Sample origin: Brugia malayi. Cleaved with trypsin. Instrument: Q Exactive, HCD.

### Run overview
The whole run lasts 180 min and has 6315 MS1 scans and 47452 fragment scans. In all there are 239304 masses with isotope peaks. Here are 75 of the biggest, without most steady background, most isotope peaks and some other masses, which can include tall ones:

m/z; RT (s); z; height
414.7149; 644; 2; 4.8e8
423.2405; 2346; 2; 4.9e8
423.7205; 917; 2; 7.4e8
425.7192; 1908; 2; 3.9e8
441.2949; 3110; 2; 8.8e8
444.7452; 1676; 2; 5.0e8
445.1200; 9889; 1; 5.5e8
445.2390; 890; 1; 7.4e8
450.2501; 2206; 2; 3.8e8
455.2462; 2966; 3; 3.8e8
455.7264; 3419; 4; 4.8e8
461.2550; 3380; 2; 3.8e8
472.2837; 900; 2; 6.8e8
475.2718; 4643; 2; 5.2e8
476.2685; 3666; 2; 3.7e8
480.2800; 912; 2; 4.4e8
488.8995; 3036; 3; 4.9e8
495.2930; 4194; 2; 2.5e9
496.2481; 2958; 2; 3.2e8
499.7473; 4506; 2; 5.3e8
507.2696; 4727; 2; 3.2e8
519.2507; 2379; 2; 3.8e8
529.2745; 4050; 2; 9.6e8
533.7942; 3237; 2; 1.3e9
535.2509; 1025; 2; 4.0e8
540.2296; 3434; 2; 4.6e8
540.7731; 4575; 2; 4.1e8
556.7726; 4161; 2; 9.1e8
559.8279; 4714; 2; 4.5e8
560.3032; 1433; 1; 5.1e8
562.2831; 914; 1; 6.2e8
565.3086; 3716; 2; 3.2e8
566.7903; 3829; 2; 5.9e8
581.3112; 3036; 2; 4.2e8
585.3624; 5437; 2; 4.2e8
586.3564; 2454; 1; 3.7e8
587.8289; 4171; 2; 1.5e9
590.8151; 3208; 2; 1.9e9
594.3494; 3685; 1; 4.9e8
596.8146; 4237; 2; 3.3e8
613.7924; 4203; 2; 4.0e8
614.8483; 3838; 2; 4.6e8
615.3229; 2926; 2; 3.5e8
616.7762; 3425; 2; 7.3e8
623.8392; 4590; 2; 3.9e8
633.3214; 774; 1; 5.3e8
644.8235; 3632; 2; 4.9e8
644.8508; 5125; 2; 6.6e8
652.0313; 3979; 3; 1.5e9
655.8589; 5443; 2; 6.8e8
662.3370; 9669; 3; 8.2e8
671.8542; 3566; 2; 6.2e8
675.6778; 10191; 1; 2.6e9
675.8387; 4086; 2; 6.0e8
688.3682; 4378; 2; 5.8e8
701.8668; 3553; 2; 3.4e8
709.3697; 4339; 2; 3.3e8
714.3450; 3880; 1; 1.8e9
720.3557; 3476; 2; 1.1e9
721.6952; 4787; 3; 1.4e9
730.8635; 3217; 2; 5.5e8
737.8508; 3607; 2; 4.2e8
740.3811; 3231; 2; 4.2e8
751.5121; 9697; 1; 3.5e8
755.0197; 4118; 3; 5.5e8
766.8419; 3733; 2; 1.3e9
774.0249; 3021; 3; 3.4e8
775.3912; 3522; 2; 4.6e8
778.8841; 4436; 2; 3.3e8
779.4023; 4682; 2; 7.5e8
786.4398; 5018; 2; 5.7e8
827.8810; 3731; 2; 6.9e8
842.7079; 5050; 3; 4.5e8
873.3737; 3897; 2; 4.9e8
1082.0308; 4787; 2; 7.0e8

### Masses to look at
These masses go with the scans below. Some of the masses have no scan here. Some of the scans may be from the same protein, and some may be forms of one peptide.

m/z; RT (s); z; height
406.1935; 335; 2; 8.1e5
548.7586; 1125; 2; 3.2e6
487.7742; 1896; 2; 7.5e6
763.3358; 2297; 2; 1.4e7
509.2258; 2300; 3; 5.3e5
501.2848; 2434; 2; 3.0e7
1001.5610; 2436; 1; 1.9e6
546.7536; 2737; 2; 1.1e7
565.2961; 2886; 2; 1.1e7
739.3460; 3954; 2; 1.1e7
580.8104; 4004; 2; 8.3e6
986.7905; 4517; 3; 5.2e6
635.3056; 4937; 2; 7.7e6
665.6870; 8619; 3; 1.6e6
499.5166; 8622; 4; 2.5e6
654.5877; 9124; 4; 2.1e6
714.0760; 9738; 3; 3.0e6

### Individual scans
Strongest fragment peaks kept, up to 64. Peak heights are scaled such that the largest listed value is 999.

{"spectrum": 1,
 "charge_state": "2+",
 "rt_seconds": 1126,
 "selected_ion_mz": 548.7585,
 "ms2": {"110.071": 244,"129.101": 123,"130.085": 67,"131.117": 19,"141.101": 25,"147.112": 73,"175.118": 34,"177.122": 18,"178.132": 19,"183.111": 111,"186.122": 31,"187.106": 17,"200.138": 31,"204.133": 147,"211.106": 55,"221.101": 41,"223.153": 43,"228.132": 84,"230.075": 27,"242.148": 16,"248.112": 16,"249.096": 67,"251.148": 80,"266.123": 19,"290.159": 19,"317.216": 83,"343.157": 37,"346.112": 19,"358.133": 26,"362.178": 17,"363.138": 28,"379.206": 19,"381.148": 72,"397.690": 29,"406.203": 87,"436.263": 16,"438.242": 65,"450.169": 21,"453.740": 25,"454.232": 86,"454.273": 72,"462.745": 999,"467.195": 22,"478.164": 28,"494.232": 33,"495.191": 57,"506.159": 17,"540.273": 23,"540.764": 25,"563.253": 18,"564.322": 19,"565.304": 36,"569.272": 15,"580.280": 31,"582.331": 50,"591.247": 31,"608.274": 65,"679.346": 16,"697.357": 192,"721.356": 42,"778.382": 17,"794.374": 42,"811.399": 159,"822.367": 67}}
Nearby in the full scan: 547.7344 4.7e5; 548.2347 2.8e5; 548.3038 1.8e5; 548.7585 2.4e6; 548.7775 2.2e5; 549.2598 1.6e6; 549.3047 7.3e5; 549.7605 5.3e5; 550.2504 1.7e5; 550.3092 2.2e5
Possible peptides: unknown

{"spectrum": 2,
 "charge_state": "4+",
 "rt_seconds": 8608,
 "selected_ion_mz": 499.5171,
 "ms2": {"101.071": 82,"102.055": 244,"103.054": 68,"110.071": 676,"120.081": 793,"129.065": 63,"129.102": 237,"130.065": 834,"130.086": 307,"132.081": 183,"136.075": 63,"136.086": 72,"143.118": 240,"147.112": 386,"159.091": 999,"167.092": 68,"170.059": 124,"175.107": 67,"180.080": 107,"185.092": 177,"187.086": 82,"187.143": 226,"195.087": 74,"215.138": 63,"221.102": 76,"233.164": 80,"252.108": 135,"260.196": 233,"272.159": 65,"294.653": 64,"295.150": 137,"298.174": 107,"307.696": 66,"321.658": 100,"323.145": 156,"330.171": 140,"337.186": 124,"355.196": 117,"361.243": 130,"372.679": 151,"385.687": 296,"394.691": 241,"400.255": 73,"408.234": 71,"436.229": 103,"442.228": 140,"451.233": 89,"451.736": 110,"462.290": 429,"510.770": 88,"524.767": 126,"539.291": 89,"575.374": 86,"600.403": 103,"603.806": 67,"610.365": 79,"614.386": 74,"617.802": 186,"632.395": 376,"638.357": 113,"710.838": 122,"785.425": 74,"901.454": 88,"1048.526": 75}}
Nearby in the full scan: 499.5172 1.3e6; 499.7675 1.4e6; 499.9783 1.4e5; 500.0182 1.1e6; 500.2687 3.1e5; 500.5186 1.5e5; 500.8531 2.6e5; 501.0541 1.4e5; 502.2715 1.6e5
Possible peptides:
#1 AGGHINHTLFWEGLTTIK	confident, 99%
From: Superoxide dismutase (Bm13778, A0A0K0IYY8)
Annotation: a2 (101.071), imm(E) (102.055), imm(H) (110.071), imm(F) (120.081), b2 (129.065), y1-H2O (129.102), y1-NH3 (130.086), y1 (147.112), imm(W) (159.091), GH-CO internal (167.092), TL-CO internal (187.143), GH internal (195.087), TL internal (215.138), NH internal (252.108), y2 (260.196), GLT internal (272.159), a4 (295.150), y6-H2O^2 (307.696), b4 (323.145), y3 (361.243), b8-H2O^2 (385.687), b8^2 (394.691), a5 (408.234), b5 (436.229), b9-H2O^2 (442.228), b9^2 (451.233), y4 (462.290), b10^2 (524.767), y5 (575.374), y6-H2O (614.386), b11^2 (617.802), y6 (632.395), b13^2 (710.838), b9 (901.454), b10 (1048.526)

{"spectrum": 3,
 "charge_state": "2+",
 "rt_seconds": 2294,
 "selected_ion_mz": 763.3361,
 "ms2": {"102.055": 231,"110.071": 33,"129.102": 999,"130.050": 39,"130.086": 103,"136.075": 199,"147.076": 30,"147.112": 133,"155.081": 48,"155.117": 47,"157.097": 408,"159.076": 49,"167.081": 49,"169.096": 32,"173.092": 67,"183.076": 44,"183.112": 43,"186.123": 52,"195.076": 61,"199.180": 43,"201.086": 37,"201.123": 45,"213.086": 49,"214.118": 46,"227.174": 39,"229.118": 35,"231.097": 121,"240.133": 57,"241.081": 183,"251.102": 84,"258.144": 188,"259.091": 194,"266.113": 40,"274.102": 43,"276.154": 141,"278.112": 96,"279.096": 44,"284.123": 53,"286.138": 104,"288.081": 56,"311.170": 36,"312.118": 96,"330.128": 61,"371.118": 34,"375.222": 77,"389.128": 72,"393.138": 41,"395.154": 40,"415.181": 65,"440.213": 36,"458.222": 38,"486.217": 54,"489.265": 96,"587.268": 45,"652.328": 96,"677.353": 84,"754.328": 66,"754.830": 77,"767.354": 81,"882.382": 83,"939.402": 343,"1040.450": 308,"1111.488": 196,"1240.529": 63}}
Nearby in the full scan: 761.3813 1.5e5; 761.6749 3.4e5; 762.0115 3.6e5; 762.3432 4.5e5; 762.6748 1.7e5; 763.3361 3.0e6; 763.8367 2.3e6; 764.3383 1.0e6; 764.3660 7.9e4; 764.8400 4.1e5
Possible peptides:
#1 GVEEATGDDYNVEK	confident, 99%
From: Large ribosomal subunit protein uL18 (bma-rpl-5, A0A0I9N4S6)
Annotation: imm(E) (102.055), a2 (129.102), y1-NH3 (130.086), imm(Y) (136.075), y1 (147.112), AT-H2O internal (155.081), b2 (157.097), TG internal (159.076), AT internal (173.092), EA-H2O internal (183.076), NV-CO internal (186.123), EA internal (201.086), VE-CO internal (201.123), NV internal (214.118), VE internal (229.118), EE-CO internal (231.097), EE-H2O internal (241.081), DY-CO internal (251.102), a3 (258.144), EE internal (259.091), TGD internal (274.102), y2 (276.154), YN internal (278.112), DY internal (279.096), b3 (286.138), GDD internal (288.081), EEA-H2O internal (312.118), EEA internal (330.128), y3 (375.222), TGDD internal (389.128), DYN internal (393.138), b4 (415.181), a5 (458.222), b5 (486.217), y4 (489.265), b6 (587.268), y5 (652.328), precursor-H2O^2 (754.328), precursor-H2O^2 13C (754.830), y6 (767.354), y7 (882.382), y8 (939.402), y9 (1040.450), y10 (1111.488), y11 (1240.529)

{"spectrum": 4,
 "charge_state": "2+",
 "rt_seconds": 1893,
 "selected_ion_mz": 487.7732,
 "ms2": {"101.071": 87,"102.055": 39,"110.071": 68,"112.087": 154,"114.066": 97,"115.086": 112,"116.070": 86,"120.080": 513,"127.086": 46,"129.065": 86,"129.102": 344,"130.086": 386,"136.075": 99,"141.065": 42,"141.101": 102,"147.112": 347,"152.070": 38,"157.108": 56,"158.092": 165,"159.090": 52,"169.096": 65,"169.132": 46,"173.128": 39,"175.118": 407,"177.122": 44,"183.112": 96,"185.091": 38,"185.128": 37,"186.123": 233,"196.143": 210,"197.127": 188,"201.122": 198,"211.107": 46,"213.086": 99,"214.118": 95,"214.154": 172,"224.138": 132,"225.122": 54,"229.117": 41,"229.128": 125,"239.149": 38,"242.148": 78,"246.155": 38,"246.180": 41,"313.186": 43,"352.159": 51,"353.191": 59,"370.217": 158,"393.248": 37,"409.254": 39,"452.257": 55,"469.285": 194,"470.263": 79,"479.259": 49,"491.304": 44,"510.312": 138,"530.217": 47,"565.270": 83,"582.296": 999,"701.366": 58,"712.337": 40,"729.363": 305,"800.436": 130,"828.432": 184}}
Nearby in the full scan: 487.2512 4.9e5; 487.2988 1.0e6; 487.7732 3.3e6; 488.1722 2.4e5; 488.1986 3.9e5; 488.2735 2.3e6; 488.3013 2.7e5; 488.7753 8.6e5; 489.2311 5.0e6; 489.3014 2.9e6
Possible peptides:
#1 NVRPDFVK	confident, 98%
From: Superoxide dismutase (Bm13778, A0A0K0IYY8)
Annotation: imm(R-NH3) (112.087), imm(F) (120.080), y1-H2O (129.102), y1-NH3 (130.086), y1 (147.112), PD-CO internal (185.091), a2 (186.123), PD internal (213.086), b2 (214.118), y2 (246.180), b3-NH3 (353.191), b3 (370.217), y3 (393.248), precursor-NH3^2 (479.259), b5-NH3 (565.270), b5 (582.296), a6 (701.366), b6-NH3 (712.337), b6 (729.363), a7 (800.436), b7 (828.432)

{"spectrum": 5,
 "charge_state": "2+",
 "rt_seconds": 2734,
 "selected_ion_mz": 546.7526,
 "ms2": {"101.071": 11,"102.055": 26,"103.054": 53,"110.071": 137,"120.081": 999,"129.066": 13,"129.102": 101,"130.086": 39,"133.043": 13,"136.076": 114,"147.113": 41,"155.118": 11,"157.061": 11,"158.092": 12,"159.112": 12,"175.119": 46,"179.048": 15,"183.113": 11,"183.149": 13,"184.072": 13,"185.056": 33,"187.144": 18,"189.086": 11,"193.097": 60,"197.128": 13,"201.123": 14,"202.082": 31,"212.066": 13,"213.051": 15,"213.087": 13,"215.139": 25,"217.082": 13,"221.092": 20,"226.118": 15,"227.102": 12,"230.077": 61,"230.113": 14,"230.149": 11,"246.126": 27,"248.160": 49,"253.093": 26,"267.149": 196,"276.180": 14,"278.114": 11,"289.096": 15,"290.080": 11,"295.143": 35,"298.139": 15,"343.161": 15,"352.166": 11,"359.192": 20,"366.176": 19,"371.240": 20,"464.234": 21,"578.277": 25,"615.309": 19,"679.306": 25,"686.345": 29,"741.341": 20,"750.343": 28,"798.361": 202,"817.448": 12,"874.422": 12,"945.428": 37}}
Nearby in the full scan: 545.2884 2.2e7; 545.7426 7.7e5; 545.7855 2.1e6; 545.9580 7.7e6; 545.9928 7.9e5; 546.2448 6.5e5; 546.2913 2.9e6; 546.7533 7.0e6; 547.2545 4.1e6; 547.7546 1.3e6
Possible peptides:
#1 FFGYNSETK	confident, 99%
From: Large ribosomal subunit protein uL18 (bma-rpl-5, A0A0I9N4S6)
Annotation: imm(E) (102.055), imm(F) (120.081), y1-H2O (129.102), y1-NH3 (130.086), imm(Y) (136.076), y1 (147.113), NS-H2O internal (184.072), SE-CO internal (189.086), GY-CO internal (193.097), NS internal (202.082), SE internal (217.082), GY internal (221.092), y2-H2O (230.149), y2 (248.160), a2 (267.149), YN internal (278.114), b2 (295.143), b3 (352.166), y3-H2O (359.192), y4 (464.234), y5 (578.277), y6 (741.341), y7 (798.361), y8 (945.428)

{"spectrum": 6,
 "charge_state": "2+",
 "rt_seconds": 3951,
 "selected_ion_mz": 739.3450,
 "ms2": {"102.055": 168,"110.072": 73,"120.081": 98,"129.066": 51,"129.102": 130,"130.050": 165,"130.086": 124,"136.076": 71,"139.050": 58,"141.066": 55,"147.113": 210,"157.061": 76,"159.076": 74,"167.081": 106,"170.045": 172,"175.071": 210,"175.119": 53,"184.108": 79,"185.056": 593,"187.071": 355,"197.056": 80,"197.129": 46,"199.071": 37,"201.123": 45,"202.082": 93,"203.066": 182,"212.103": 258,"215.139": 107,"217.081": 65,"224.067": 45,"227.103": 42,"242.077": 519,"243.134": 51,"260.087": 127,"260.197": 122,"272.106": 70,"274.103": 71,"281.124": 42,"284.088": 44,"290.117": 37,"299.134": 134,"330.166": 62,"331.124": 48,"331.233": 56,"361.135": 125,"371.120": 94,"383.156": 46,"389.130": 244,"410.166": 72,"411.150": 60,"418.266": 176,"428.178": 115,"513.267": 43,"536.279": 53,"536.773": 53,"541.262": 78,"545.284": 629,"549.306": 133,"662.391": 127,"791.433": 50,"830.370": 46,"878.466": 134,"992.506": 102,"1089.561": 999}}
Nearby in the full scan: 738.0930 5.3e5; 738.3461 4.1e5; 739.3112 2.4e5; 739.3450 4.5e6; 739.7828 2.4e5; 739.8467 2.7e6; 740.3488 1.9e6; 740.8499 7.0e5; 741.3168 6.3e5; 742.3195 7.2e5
Possible peptides:
#1 DSGEPNSELMSAIK	confident, 99%
From: Superoxide dismutase (Bm13778, A0A0K0IYY8)
Annotation: imm(E) (102.055), y1-H2O (129.102), y1-NH3 (130.086), SA-H2O internal (141.066), y1 (147.113), SA internal (159.076), a2 (175.071), PN-CO internal (184.108), b2-H2O (185.056), GE internal (187.071), SE-H2O internal (199.071), NS internal (202.082), b2 (203.066), PN internal (212.103), EL-CO internal (215.139), SE internal (217.081), EP internal (227.103), b3-H2O (242.077), EL internal (243.134), b3 (260.087), y2 (260.197), MSA-H2O internal (272.106), SGE internal (274.103), PNS-H2O internal (281.124), MSA internal (290.117), PNS internal (299.134), SEL internal (330.166), NSE internal (331.124), y3 (331.233), a4 (361.135), b4-H2O (371.120), b4 (389.130), y4 (418.266), EPNS internal (428.178), y10-H2O^2 (536.279), y10-NH3^2 (536.773), PNSEL internal (541.262), y10^2 (545.284), y5 (549.306), y6 (662.391), y7 (791.433), y8 (878.466), y9 (992.506), y10 (1089.561)

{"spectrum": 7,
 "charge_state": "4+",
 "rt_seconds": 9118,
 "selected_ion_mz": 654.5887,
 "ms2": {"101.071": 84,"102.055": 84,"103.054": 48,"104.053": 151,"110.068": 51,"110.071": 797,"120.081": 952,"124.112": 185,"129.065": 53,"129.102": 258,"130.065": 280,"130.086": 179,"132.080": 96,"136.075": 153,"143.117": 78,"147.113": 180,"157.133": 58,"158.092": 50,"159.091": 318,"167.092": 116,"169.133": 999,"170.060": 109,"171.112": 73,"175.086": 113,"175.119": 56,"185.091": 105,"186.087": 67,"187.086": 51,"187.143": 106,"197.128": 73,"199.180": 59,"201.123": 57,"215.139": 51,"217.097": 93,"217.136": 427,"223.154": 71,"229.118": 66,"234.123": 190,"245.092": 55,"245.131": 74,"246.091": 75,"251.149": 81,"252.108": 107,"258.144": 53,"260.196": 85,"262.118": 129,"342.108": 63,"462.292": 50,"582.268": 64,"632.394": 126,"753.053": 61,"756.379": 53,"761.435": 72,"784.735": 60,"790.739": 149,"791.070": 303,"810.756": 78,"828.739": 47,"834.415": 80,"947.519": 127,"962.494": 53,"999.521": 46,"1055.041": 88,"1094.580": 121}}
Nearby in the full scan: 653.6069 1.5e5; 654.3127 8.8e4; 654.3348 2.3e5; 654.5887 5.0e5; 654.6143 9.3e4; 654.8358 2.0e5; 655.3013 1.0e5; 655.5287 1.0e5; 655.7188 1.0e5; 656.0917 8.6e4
Possible peptides:
#1 LMNFNAGGHINHTLFWEGLTTIK with an M+1 precursor	fairly confident, 90%
From: Superoxide dismutase (Bm13778, A0A0K0IYY8)
Annotation: AG-CO internal (101.071), imm(E) (102.055), imm(M) (104.053), imm(H) (110.071), imm(F) (120.081), AG internal (129.065), y1-H2O (129.102), y1-NH3 (130.086), GL-CO internal (143.117), y1 (147.113), NA-CO internal (158.092), imm(W) (159.091), GL internal (171.112), NA internal (186.087), TL-CO internal (187.143), TL-H2O internal (197.128), TL internal (215.139), a2 (217.136), HI-CO internal (223.154), NF-CO internal (234.123), b2 (245.131), MN internal (246.091), HI internal (251.149), NH internal (252.108), y2 (260.196), NF internal (262.118), y4 (462.292), y6 (632.394), y7 (761.435), y21^3 (790.739), y21^3 13C (791.070), b15^2 (834.415), y8 (947.519), y17^2 (962.494), y19^2 (1055.041), y9 (1094.580)

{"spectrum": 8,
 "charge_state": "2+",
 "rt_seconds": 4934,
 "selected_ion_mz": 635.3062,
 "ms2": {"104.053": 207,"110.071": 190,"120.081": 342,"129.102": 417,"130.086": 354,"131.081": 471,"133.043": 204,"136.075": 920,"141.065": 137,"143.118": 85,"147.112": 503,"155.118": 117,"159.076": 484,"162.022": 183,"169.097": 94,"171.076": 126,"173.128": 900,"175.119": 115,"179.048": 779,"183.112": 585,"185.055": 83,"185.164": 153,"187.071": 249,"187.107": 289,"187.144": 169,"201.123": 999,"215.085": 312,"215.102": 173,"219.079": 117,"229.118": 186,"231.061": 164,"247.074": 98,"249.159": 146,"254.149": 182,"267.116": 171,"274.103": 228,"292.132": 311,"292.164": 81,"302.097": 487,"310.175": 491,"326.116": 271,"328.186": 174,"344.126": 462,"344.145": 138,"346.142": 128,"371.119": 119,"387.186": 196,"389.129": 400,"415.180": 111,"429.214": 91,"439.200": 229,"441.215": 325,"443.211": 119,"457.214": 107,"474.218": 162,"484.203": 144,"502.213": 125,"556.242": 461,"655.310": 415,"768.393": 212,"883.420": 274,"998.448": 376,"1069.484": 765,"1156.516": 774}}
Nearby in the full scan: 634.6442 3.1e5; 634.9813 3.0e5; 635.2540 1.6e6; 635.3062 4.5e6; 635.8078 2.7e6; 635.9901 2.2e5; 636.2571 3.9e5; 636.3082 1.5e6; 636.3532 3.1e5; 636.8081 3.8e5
Possible peptides:
#1 ISADDIVDMYK	confident, 99%
From: Large ribosomal subunit protein uL18 (bma-rpl-5, A0A0I9N4S6)
Annotation: imm(M) (104.053), y1-H2O (129.102), y1-NH3 (130.086), SA-CO internal (131.081), imm(Y) (136.075), SA-H2O internal (141.065), y1 (147.112), SA internal (159.076), a2 (173.128), b2-H2O (183.112), AD internal (187.071), VD-CO internal (187.107), b2 (201.123), VD internal (215.102), DM-CO internal (219.079), DI internal (229.118), DD internal (231.061), DM internal (247.074), b3-H2O (254.149), SAD internal (274.103), y2-H2O (292.164), ADD internal (302.097), y2 (310.175), DIV internal (328.186), DDI internal (344.145), VDM internal (346.142), b4 (387.186), SADD internal (389.129), ADDI internal (415.180), y3 (441.215), DDIV internal (443.211), a5 (474.218), b5-H2O (484.203), b5 (502.213), y4 (556.242), y5 (655.310), y6 (768.393), y7 (883.420), y8 (998.448), y9 (1069.484), y10 (1156.516)

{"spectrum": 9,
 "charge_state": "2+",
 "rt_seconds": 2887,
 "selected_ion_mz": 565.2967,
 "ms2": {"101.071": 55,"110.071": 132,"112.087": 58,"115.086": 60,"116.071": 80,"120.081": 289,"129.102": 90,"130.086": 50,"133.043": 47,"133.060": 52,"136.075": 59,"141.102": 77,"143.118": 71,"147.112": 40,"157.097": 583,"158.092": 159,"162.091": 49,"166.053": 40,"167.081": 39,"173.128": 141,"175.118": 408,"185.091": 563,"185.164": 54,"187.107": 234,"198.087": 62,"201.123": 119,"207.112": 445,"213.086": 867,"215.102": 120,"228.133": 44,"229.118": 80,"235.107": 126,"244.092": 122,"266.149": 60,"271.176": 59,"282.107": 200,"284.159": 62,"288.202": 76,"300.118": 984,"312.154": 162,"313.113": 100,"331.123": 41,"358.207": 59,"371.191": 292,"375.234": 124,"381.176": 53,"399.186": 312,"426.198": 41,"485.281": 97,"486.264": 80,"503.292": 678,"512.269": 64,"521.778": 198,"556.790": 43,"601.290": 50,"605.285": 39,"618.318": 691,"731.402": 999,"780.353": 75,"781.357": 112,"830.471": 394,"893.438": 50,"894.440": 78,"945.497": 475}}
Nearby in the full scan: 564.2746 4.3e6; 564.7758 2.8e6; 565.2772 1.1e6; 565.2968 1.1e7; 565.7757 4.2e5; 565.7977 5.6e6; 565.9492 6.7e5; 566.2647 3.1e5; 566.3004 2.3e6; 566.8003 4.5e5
Possible peptides:
#1 SPDVIDQSLR	confident, 99%
From: Bm10178 (bma-col-74, A0A0J9Y781)
Annotation: imm(Q) (101.071), imm(R-NH3) (112.087), a2 (157.097), y1-NH3 (158.092), b2-H2O (167.081), SL-CO internal (173.128), y1 (175.118), b2 (185.091), DV-CO internal (187.107), SL internal (201.123), PD internal (213.086), DV internal (215.102), ID internal (229.118), DQ internal (244.092), y2-NH3 (271.176), b3-H2O (282.107), y2 (288.202), b3 (300.118), PDV internal (312.154), DQS-H2O internal (313.113), DQS internal (331.123), y3-NH3 (358.207), a4 (371.191), y3 (375.234), b4-H2O (381.176), b4 (399.186), y4-H2O (485.281), y4-NH3 (486.264), y4 (503.292), b5 (512.269), y9^2 (521.778), y5-NH3 (601.290), y5 (618.318), y6 (731.402), y7 (830.471), y8 (945.497)

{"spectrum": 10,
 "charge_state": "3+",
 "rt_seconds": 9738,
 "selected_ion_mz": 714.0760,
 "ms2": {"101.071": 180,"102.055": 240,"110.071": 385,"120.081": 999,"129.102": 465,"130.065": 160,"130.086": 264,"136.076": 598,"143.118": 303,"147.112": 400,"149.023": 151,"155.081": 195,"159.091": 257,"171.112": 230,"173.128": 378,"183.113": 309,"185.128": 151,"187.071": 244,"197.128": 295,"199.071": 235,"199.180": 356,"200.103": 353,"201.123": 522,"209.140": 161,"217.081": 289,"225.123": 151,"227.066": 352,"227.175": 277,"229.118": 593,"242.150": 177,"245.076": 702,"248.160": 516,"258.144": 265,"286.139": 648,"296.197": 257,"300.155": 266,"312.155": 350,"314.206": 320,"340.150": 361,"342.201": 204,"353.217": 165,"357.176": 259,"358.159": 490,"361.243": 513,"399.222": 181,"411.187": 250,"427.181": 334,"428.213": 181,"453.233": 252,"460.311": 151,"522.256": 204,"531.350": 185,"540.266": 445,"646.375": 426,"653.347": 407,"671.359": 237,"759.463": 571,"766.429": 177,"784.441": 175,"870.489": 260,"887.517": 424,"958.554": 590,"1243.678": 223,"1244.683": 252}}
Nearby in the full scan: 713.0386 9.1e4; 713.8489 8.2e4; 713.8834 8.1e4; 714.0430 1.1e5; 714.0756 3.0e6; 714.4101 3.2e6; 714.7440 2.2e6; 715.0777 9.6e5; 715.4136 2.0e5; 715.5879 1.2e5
Possible peptides:
#1 EDILSIIIDGLAQLDAVLTK	confident, 99%
From: Bm2633, isoform b (Bm2633, A0A1P6BVR2)
Annotation: imm(Q) (101.071), a1 (102.055), y1-H2O (129.102), y1-NH3 (130.086), GL-CO internal (143.118), y1 (147.112), GL internal (171.112), LS-CO internal (173.128), LS-H2O internal (183.113), LA internal (185.128), DA internal (187.071), IL-CO internal (199.180), AQ internal (200.103), LS internal (201.123), a2 (217.081), b2-H2O (227.066), IL internal (227.175), DI internal (229.118), QL internal (242.150), b2 (245.076), y2 (248.160), IDG internal (286.139), ILS-H2O internal (296.197), LDA internal (300.155), ILS internal (314.206), b3-H2O (340.150), DIL internal (342.201), QLD internal (357.176), b3 (358.159), y3 (361.243), IIDG internal (399.222), AQLD internal (428.213), b4-H2O (453.233), y4 (460.311), y5 (531.350), b5-H2O (540.266), y6 (646.375), b6-H2O (653.347), b6 (671.359), y7 (759.463), b7-H2O (766.429), b7 (784.441), y8-NH3 (870.489), y8 (887.517), y9 (958.554), y12 (1243.678), y12 13C (1244.683)

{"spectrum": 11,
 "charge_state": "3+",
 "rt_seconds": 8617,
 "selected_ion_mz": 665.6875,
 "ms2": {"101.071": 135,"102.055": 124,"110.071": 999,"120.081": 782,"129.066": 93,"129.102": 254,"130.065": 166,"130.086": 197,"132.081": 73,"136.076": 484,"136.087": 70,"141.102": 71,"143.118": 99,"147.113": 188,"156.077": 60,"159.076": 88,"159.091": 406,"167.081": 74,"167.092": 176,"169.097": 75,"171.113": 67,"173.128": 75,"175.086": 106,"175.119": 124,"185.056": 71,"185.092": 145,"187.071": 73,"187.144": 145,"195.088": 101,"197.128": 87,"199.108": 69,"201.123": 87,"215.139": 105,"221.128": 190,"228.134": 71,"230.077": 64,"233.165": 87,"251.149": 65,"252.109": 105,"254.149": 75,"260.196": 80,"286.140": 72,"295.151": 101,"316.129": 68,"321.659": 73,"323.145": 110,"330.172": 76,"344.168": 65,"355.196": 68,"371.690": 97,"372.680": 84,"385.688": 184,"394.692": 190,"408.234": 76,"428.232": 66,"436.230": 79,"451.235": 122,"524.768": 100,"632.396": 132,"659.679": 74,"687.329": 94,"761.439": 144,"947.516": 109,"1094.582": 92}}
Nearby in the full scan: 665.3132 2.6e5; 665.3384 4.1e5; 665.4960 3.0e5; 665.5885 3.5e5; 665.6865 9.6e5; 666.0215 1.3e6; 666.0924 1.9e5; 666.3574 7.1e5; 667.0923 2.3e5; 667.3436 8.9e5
The same neutral mass as scan 2, in a different charge state and at about the same time. Recurring here: that scan's b4, b5, b8^2, b9^2, b10^2, y1, y2 and y6.
Possible peptides:
#1 AGGHINHTLFWEGLTTIK	confident, 99%
From: Superoxide dismutase (Bm13778, A0A0K0IYY8)
Annotation: a2 (101.071), imm(E) (102.055), imm(H) (110.071), imm(F) (120.081), b2 (129.066), y1-H2O (129.102), y1-NH3 (130.086), GL-CO internal (143.118), y1 (147.113), EG-CO internal (159.076), imm(W) (159.091), GH-CO internal (167.092), GL internal (171.113), EG internal (187.071), TL-CO internal (187.144), GH internal (195.088), TL-H2O internal (197.128), TL internal (215.139), IN internal (228.134), HI internal (251.149), NH internal (252.109), y2 (260.196), a4 (295.151), WE internal (316.129), b4 (323.145), b7^2 (344.168), b8-H2O^2 (385.688), b8^2 (394.692), a5 (408.234), b5 (436.230), b9^2 (451.235), b10^2 (524.768), y6 (632.396), precursor-H2O^3 (659.679), b7 (687.329), y7 (761.439), y8 (947.516), y9 (1094.582)

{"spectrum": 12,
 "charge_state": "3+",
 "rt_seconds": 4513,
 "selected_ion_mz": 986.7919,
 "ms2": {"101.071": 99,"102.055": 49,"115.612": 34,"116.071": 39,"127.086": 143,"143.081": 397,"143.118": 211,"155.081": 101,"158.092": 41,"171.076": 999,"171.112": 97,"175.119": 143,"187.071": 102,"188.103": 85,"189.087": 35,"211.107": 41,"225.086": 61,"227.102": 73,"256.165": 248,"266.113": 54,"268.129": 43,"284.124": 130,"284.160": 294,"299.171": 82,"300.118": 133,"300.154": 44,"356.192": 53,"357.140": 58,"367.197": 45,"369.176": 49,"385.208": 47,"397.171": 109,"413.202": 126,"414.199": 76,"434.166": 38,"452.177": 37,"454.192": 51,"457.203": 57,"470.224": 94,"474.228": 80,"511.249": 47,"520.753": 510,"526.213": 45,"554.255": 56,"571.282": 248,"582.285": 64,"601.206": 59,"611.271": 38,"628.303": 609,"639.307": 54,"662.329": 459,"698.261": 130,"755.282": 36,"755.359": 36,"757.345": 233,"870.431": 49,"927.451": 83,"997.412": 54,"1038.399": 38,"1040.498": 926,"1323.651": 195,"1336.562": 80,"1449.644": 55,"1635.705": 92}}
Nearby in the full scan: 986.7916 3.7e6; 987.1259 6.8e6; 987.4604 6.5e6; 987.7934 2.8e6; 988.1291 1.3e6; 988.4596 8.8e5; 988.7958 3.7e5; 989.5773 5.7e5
Possible peptides:
#1 GIQGPEGPP(+15.99)GEEGDIGEP(+15.99)GLP(+15.99)GLEGPP(+15.99)GER	leaning, 70%
From: Bm10178 (bma-col-74, A0A0J9Y781), if the peptide is right
Annotation: imm(Q) (101.071), imm(E) (102.055), GP-CO internal (127.086), P(+15.99)G-CO internal (143.081), a2 (143.118), GP internal (155.081), y1-NH3 (158.092), P(+15.99)G internal (171.076), b2 (171.112), y1 (175.119), EG internal (187.071), PP(+15.99) internal (211.107), PE internal (227.102), GPE-H2O internal (266.113), GPP(+15.99) internal (268.129), GPE internal (284.124), P(+15.99)GL internal (284.160), b3 (299.171), P(+15.99)GE internal (300.118), IGE internal (300.154), b4 (356.192), GEP(+15.99)G internal (357.140), EGPP(+15.99) internal (397.171), IGEP(+15.99) internal (413.202), y4-NH3 (457.203), P(+15.99)GLEG internal (470.224), y4 (474.228), y10^2 (520.753), PP(+15.99)GEE internal (526.213), y5-NH3 (554.255), y5 (571.282), b6 (582.285), P(+15.99)GEEGD internal (601.206), y6-NH3 (611.271), y6 (628.303), b7 (639.307), y13^2 (662.329), y15^2 (755.359), y7 (757.345), y8 (870.431), y9 (927.451), y10 (1040.498), y13 (1323.651), b14 (1336.562), b15 (1449.644), b17 (1635.705)

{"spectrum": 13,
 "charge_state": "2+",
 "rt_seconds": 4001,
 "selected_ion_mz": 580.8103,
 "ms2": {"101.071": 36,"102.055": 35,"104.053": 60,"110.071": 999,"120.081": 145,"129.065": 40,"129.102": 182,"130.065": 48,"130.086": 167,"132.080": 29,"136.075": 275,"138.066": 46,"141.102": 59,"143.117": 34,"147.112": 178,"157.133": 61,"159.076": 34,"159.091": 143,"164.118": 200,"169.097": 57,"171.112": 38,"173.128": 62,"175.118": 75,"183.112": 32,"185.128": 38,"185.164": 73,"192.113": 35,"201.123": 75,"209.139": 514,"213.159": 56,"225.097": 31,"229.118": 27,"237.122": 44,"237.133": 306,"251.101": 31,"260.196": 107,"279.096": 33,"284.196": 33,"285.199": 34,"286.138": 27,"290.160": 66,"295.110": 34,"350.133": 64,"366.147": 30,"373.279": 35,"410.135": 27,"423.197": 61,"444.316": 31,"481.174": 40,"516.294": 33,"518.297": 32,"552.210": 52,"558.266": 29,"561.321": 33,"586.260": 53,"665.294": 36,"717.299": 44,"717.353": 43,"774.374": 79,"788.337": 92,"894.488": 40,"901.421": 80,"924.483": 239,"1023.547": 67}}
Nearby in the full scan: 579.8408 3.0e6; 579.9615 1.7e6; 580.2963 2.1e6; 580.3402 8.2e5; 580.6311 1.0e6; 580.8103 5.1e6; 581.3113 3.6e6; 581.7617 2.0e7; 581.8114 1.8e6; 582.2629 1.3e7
Possible peptides:
#1 HVADYMALLK	confident, 99%
From: Large ribosomal subunit protein uL18 (bma-rpl-5, A0A0I9N4S6)
Annotation: imm(M) (104.053), imm(H) (110.071), y1-H2O (129.102), y1-NH3 (130.086), imm(Y) (136.075), VA-CO internal (143.117), y1 (147.112), AL-CO internal (157.133), VA internal (171.112), AL internal (185.128), a2 (209.139), b2 (237.133), DY-CO internal (251.101), y2 (260.196), DY internal (279.096), VAD internal (286.138), b3-H2O (290.160), YM internal (295.110), ADY internal (350.133), YMA internal (366.147), y3 (373.279), DYM internal (410.135), b4 (423.197), y4 (444.316), ADYM internal (481.174), a5 (558.266), b5 (586.260), b6 (717.299), b7 (788.337), b8 (901.421), y8 (924.483), y9 (1023.547)

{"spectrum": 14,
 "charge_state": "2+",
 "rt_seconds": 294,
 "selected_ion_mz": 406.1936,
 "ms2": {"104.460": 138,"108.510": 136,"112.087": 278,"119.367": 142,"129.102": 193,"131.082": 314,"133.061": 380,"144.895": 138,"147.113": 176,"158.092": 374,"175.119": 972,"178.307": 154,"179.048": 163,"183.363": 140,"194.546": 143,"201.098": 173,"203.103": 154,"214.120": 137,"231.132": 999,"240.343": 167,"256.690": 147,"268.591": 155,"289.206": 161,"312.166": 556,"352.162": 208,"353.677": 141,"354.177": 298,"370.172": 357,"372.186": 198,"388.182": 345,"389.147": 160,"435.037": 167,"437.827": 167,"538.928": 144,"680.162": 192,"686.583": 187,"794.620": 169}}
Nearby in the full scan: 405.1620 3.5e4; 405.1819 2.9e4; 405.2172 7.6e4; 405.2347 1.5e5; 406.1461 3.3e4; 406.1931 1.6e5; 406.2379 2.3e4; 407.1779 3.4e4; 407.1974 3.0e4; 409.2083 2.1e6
Possible peptides: none found

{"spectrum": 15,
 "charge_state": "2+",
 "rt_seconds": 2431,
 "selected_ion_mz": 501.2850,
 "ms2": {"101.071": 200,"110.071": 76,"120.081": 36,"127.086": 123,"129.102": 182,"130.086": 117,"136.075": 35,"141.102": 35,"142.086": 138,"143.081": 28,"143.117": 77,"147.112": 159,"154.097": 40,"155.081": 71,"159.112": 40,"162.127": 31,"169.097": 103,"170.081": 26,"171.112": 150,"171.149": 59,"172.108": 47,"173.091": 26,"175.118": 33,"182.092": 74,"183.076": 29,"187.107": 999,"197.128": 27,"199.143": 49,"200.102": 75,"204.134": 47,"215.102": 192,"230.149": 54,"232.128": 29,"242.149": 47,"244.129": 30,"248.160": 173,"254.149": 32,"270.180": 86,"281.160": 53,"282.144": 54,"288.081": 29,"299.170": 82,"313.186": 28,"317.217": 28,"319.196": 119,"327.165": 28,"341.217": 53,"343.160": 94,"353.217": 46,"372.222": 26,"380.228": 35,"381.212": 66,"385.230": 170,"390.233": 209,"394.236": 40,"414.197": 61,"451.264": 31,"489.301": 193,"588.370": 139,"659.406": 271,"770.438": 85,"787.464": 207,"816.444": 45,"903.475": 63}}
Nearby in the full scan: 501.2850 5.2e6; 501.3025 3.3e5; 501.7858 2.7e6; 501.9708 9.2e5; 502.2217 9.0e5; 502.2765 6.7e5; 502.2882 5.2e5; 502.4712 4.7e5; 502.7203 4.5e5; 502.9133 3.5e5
Possible peptides:
#1 DVQAVVAATK	confident, 99%
From: Superoxide dismutase (Bm13778, A0A0K0IYY8)
Annotation: imm(Q) (101.071), y1-H2O (129.102), y1-NH3 (130.086), AA internal (143.081), AV-CO internal (143.117), y1 (147.112), AT-H2O internal (155.081), AV internal (171.112), VV-CO internal (171.149), QA-CO internal (172.108), AT internal (173.091), a2 (187.107), VV internal (199.143), QA internal (200.102), b2 (215.102), y2-H2O (230.149), VAA internal (242.149), AAT internal (244.129), y2 (248.160), AVV internal (270.180), VQA internal (299.170), y3 (319.196), AVVA internal (341.217), b3 (343.160), y4-H2O (372.222), y8-H2O^2 (385.230), y4 (390.233), y8^2 (394.236), b4 (414.197), y5 (489.301), y6 (588.370), y7 (659.406), y8-NH3 (770.438), y8 (787.464)

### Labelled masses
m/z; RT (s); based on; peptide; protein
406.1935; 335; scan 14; unassigned; -
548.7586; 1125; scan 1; unassigned; -
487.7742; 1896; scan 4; NVRPDFVK; Superoxide dismutase (A0A0K0IYY8)
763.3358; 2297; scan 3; GVEEATGDDYNVEK; bma-rpl-5
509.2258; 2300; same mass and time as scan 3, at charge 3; GVEEATGDDYNVEK; bma-rpl-5
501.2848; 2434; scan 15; DVQAVVAATK; Superoxide dismutase (A0A0K0IYY8)
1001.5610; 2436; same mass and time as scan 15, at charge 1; DVQAVVAATK; Superoxide dismutase (A0A0K0IYY8)
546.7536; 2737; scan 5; FFGYNSETK; bma-rpl-5
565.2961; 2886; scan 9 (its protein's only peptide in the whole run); SPDVIDQSLR; bma-col-74 (rests on one peptide)
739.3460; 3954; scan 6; DSGEPNSELMSAIK; Superoxide dismutase (A0A0K0IYY8)
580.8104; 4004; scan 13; HVADYMALLK; bma-rpl-5
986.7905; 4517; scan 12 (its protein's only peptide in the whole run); GIQGPEGPP(+15.99)GEEGDIGEP(+15.99)GLP(+15.99)GLEGPP(+15.99)GER (uncertain); bma-col-74, if the peptide is right (rests on one peptide)
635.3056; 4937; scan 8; ISADDIVDMYK; bma-rpl-5
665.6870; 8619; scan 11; AGGHINHTLFWEGLTTIK; Superoxide dismutase (A0A0K0IYY8)
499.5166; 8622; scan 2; AGGHINHTLFWEGLTTIK; Superoxide dismutase (A0A0K0IYY8)
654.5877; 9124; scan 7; LMNFNAGGHINHTLFWEGLTTIK with an M+1 precursor; Superoxide dismutase (A0A0K0IYY8)
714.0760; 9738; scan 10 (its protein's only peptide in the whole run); EDILSIIIDGLAQLDAVLTK; Bm2633, isoform b (A0A1P6BVR2) (rests on one peptide)

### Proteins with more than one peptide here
- Scans 2, 4, 6, 7, 11 and 15: 5 peptides of Superoxide dismutase (Bm13778, A0A0K0IYY8). These scans cover residues 77-123 and 196-203 of its 223 residues.
- Scans 3, 5, 8 and 13: 4 peptides of Large ribosomal subunit protein uL18 (bma-rpl-5, A0A0I9N4S6). These scans cover residues 121-134, 179-187, 201-210 and 229-239 of its 295 residues.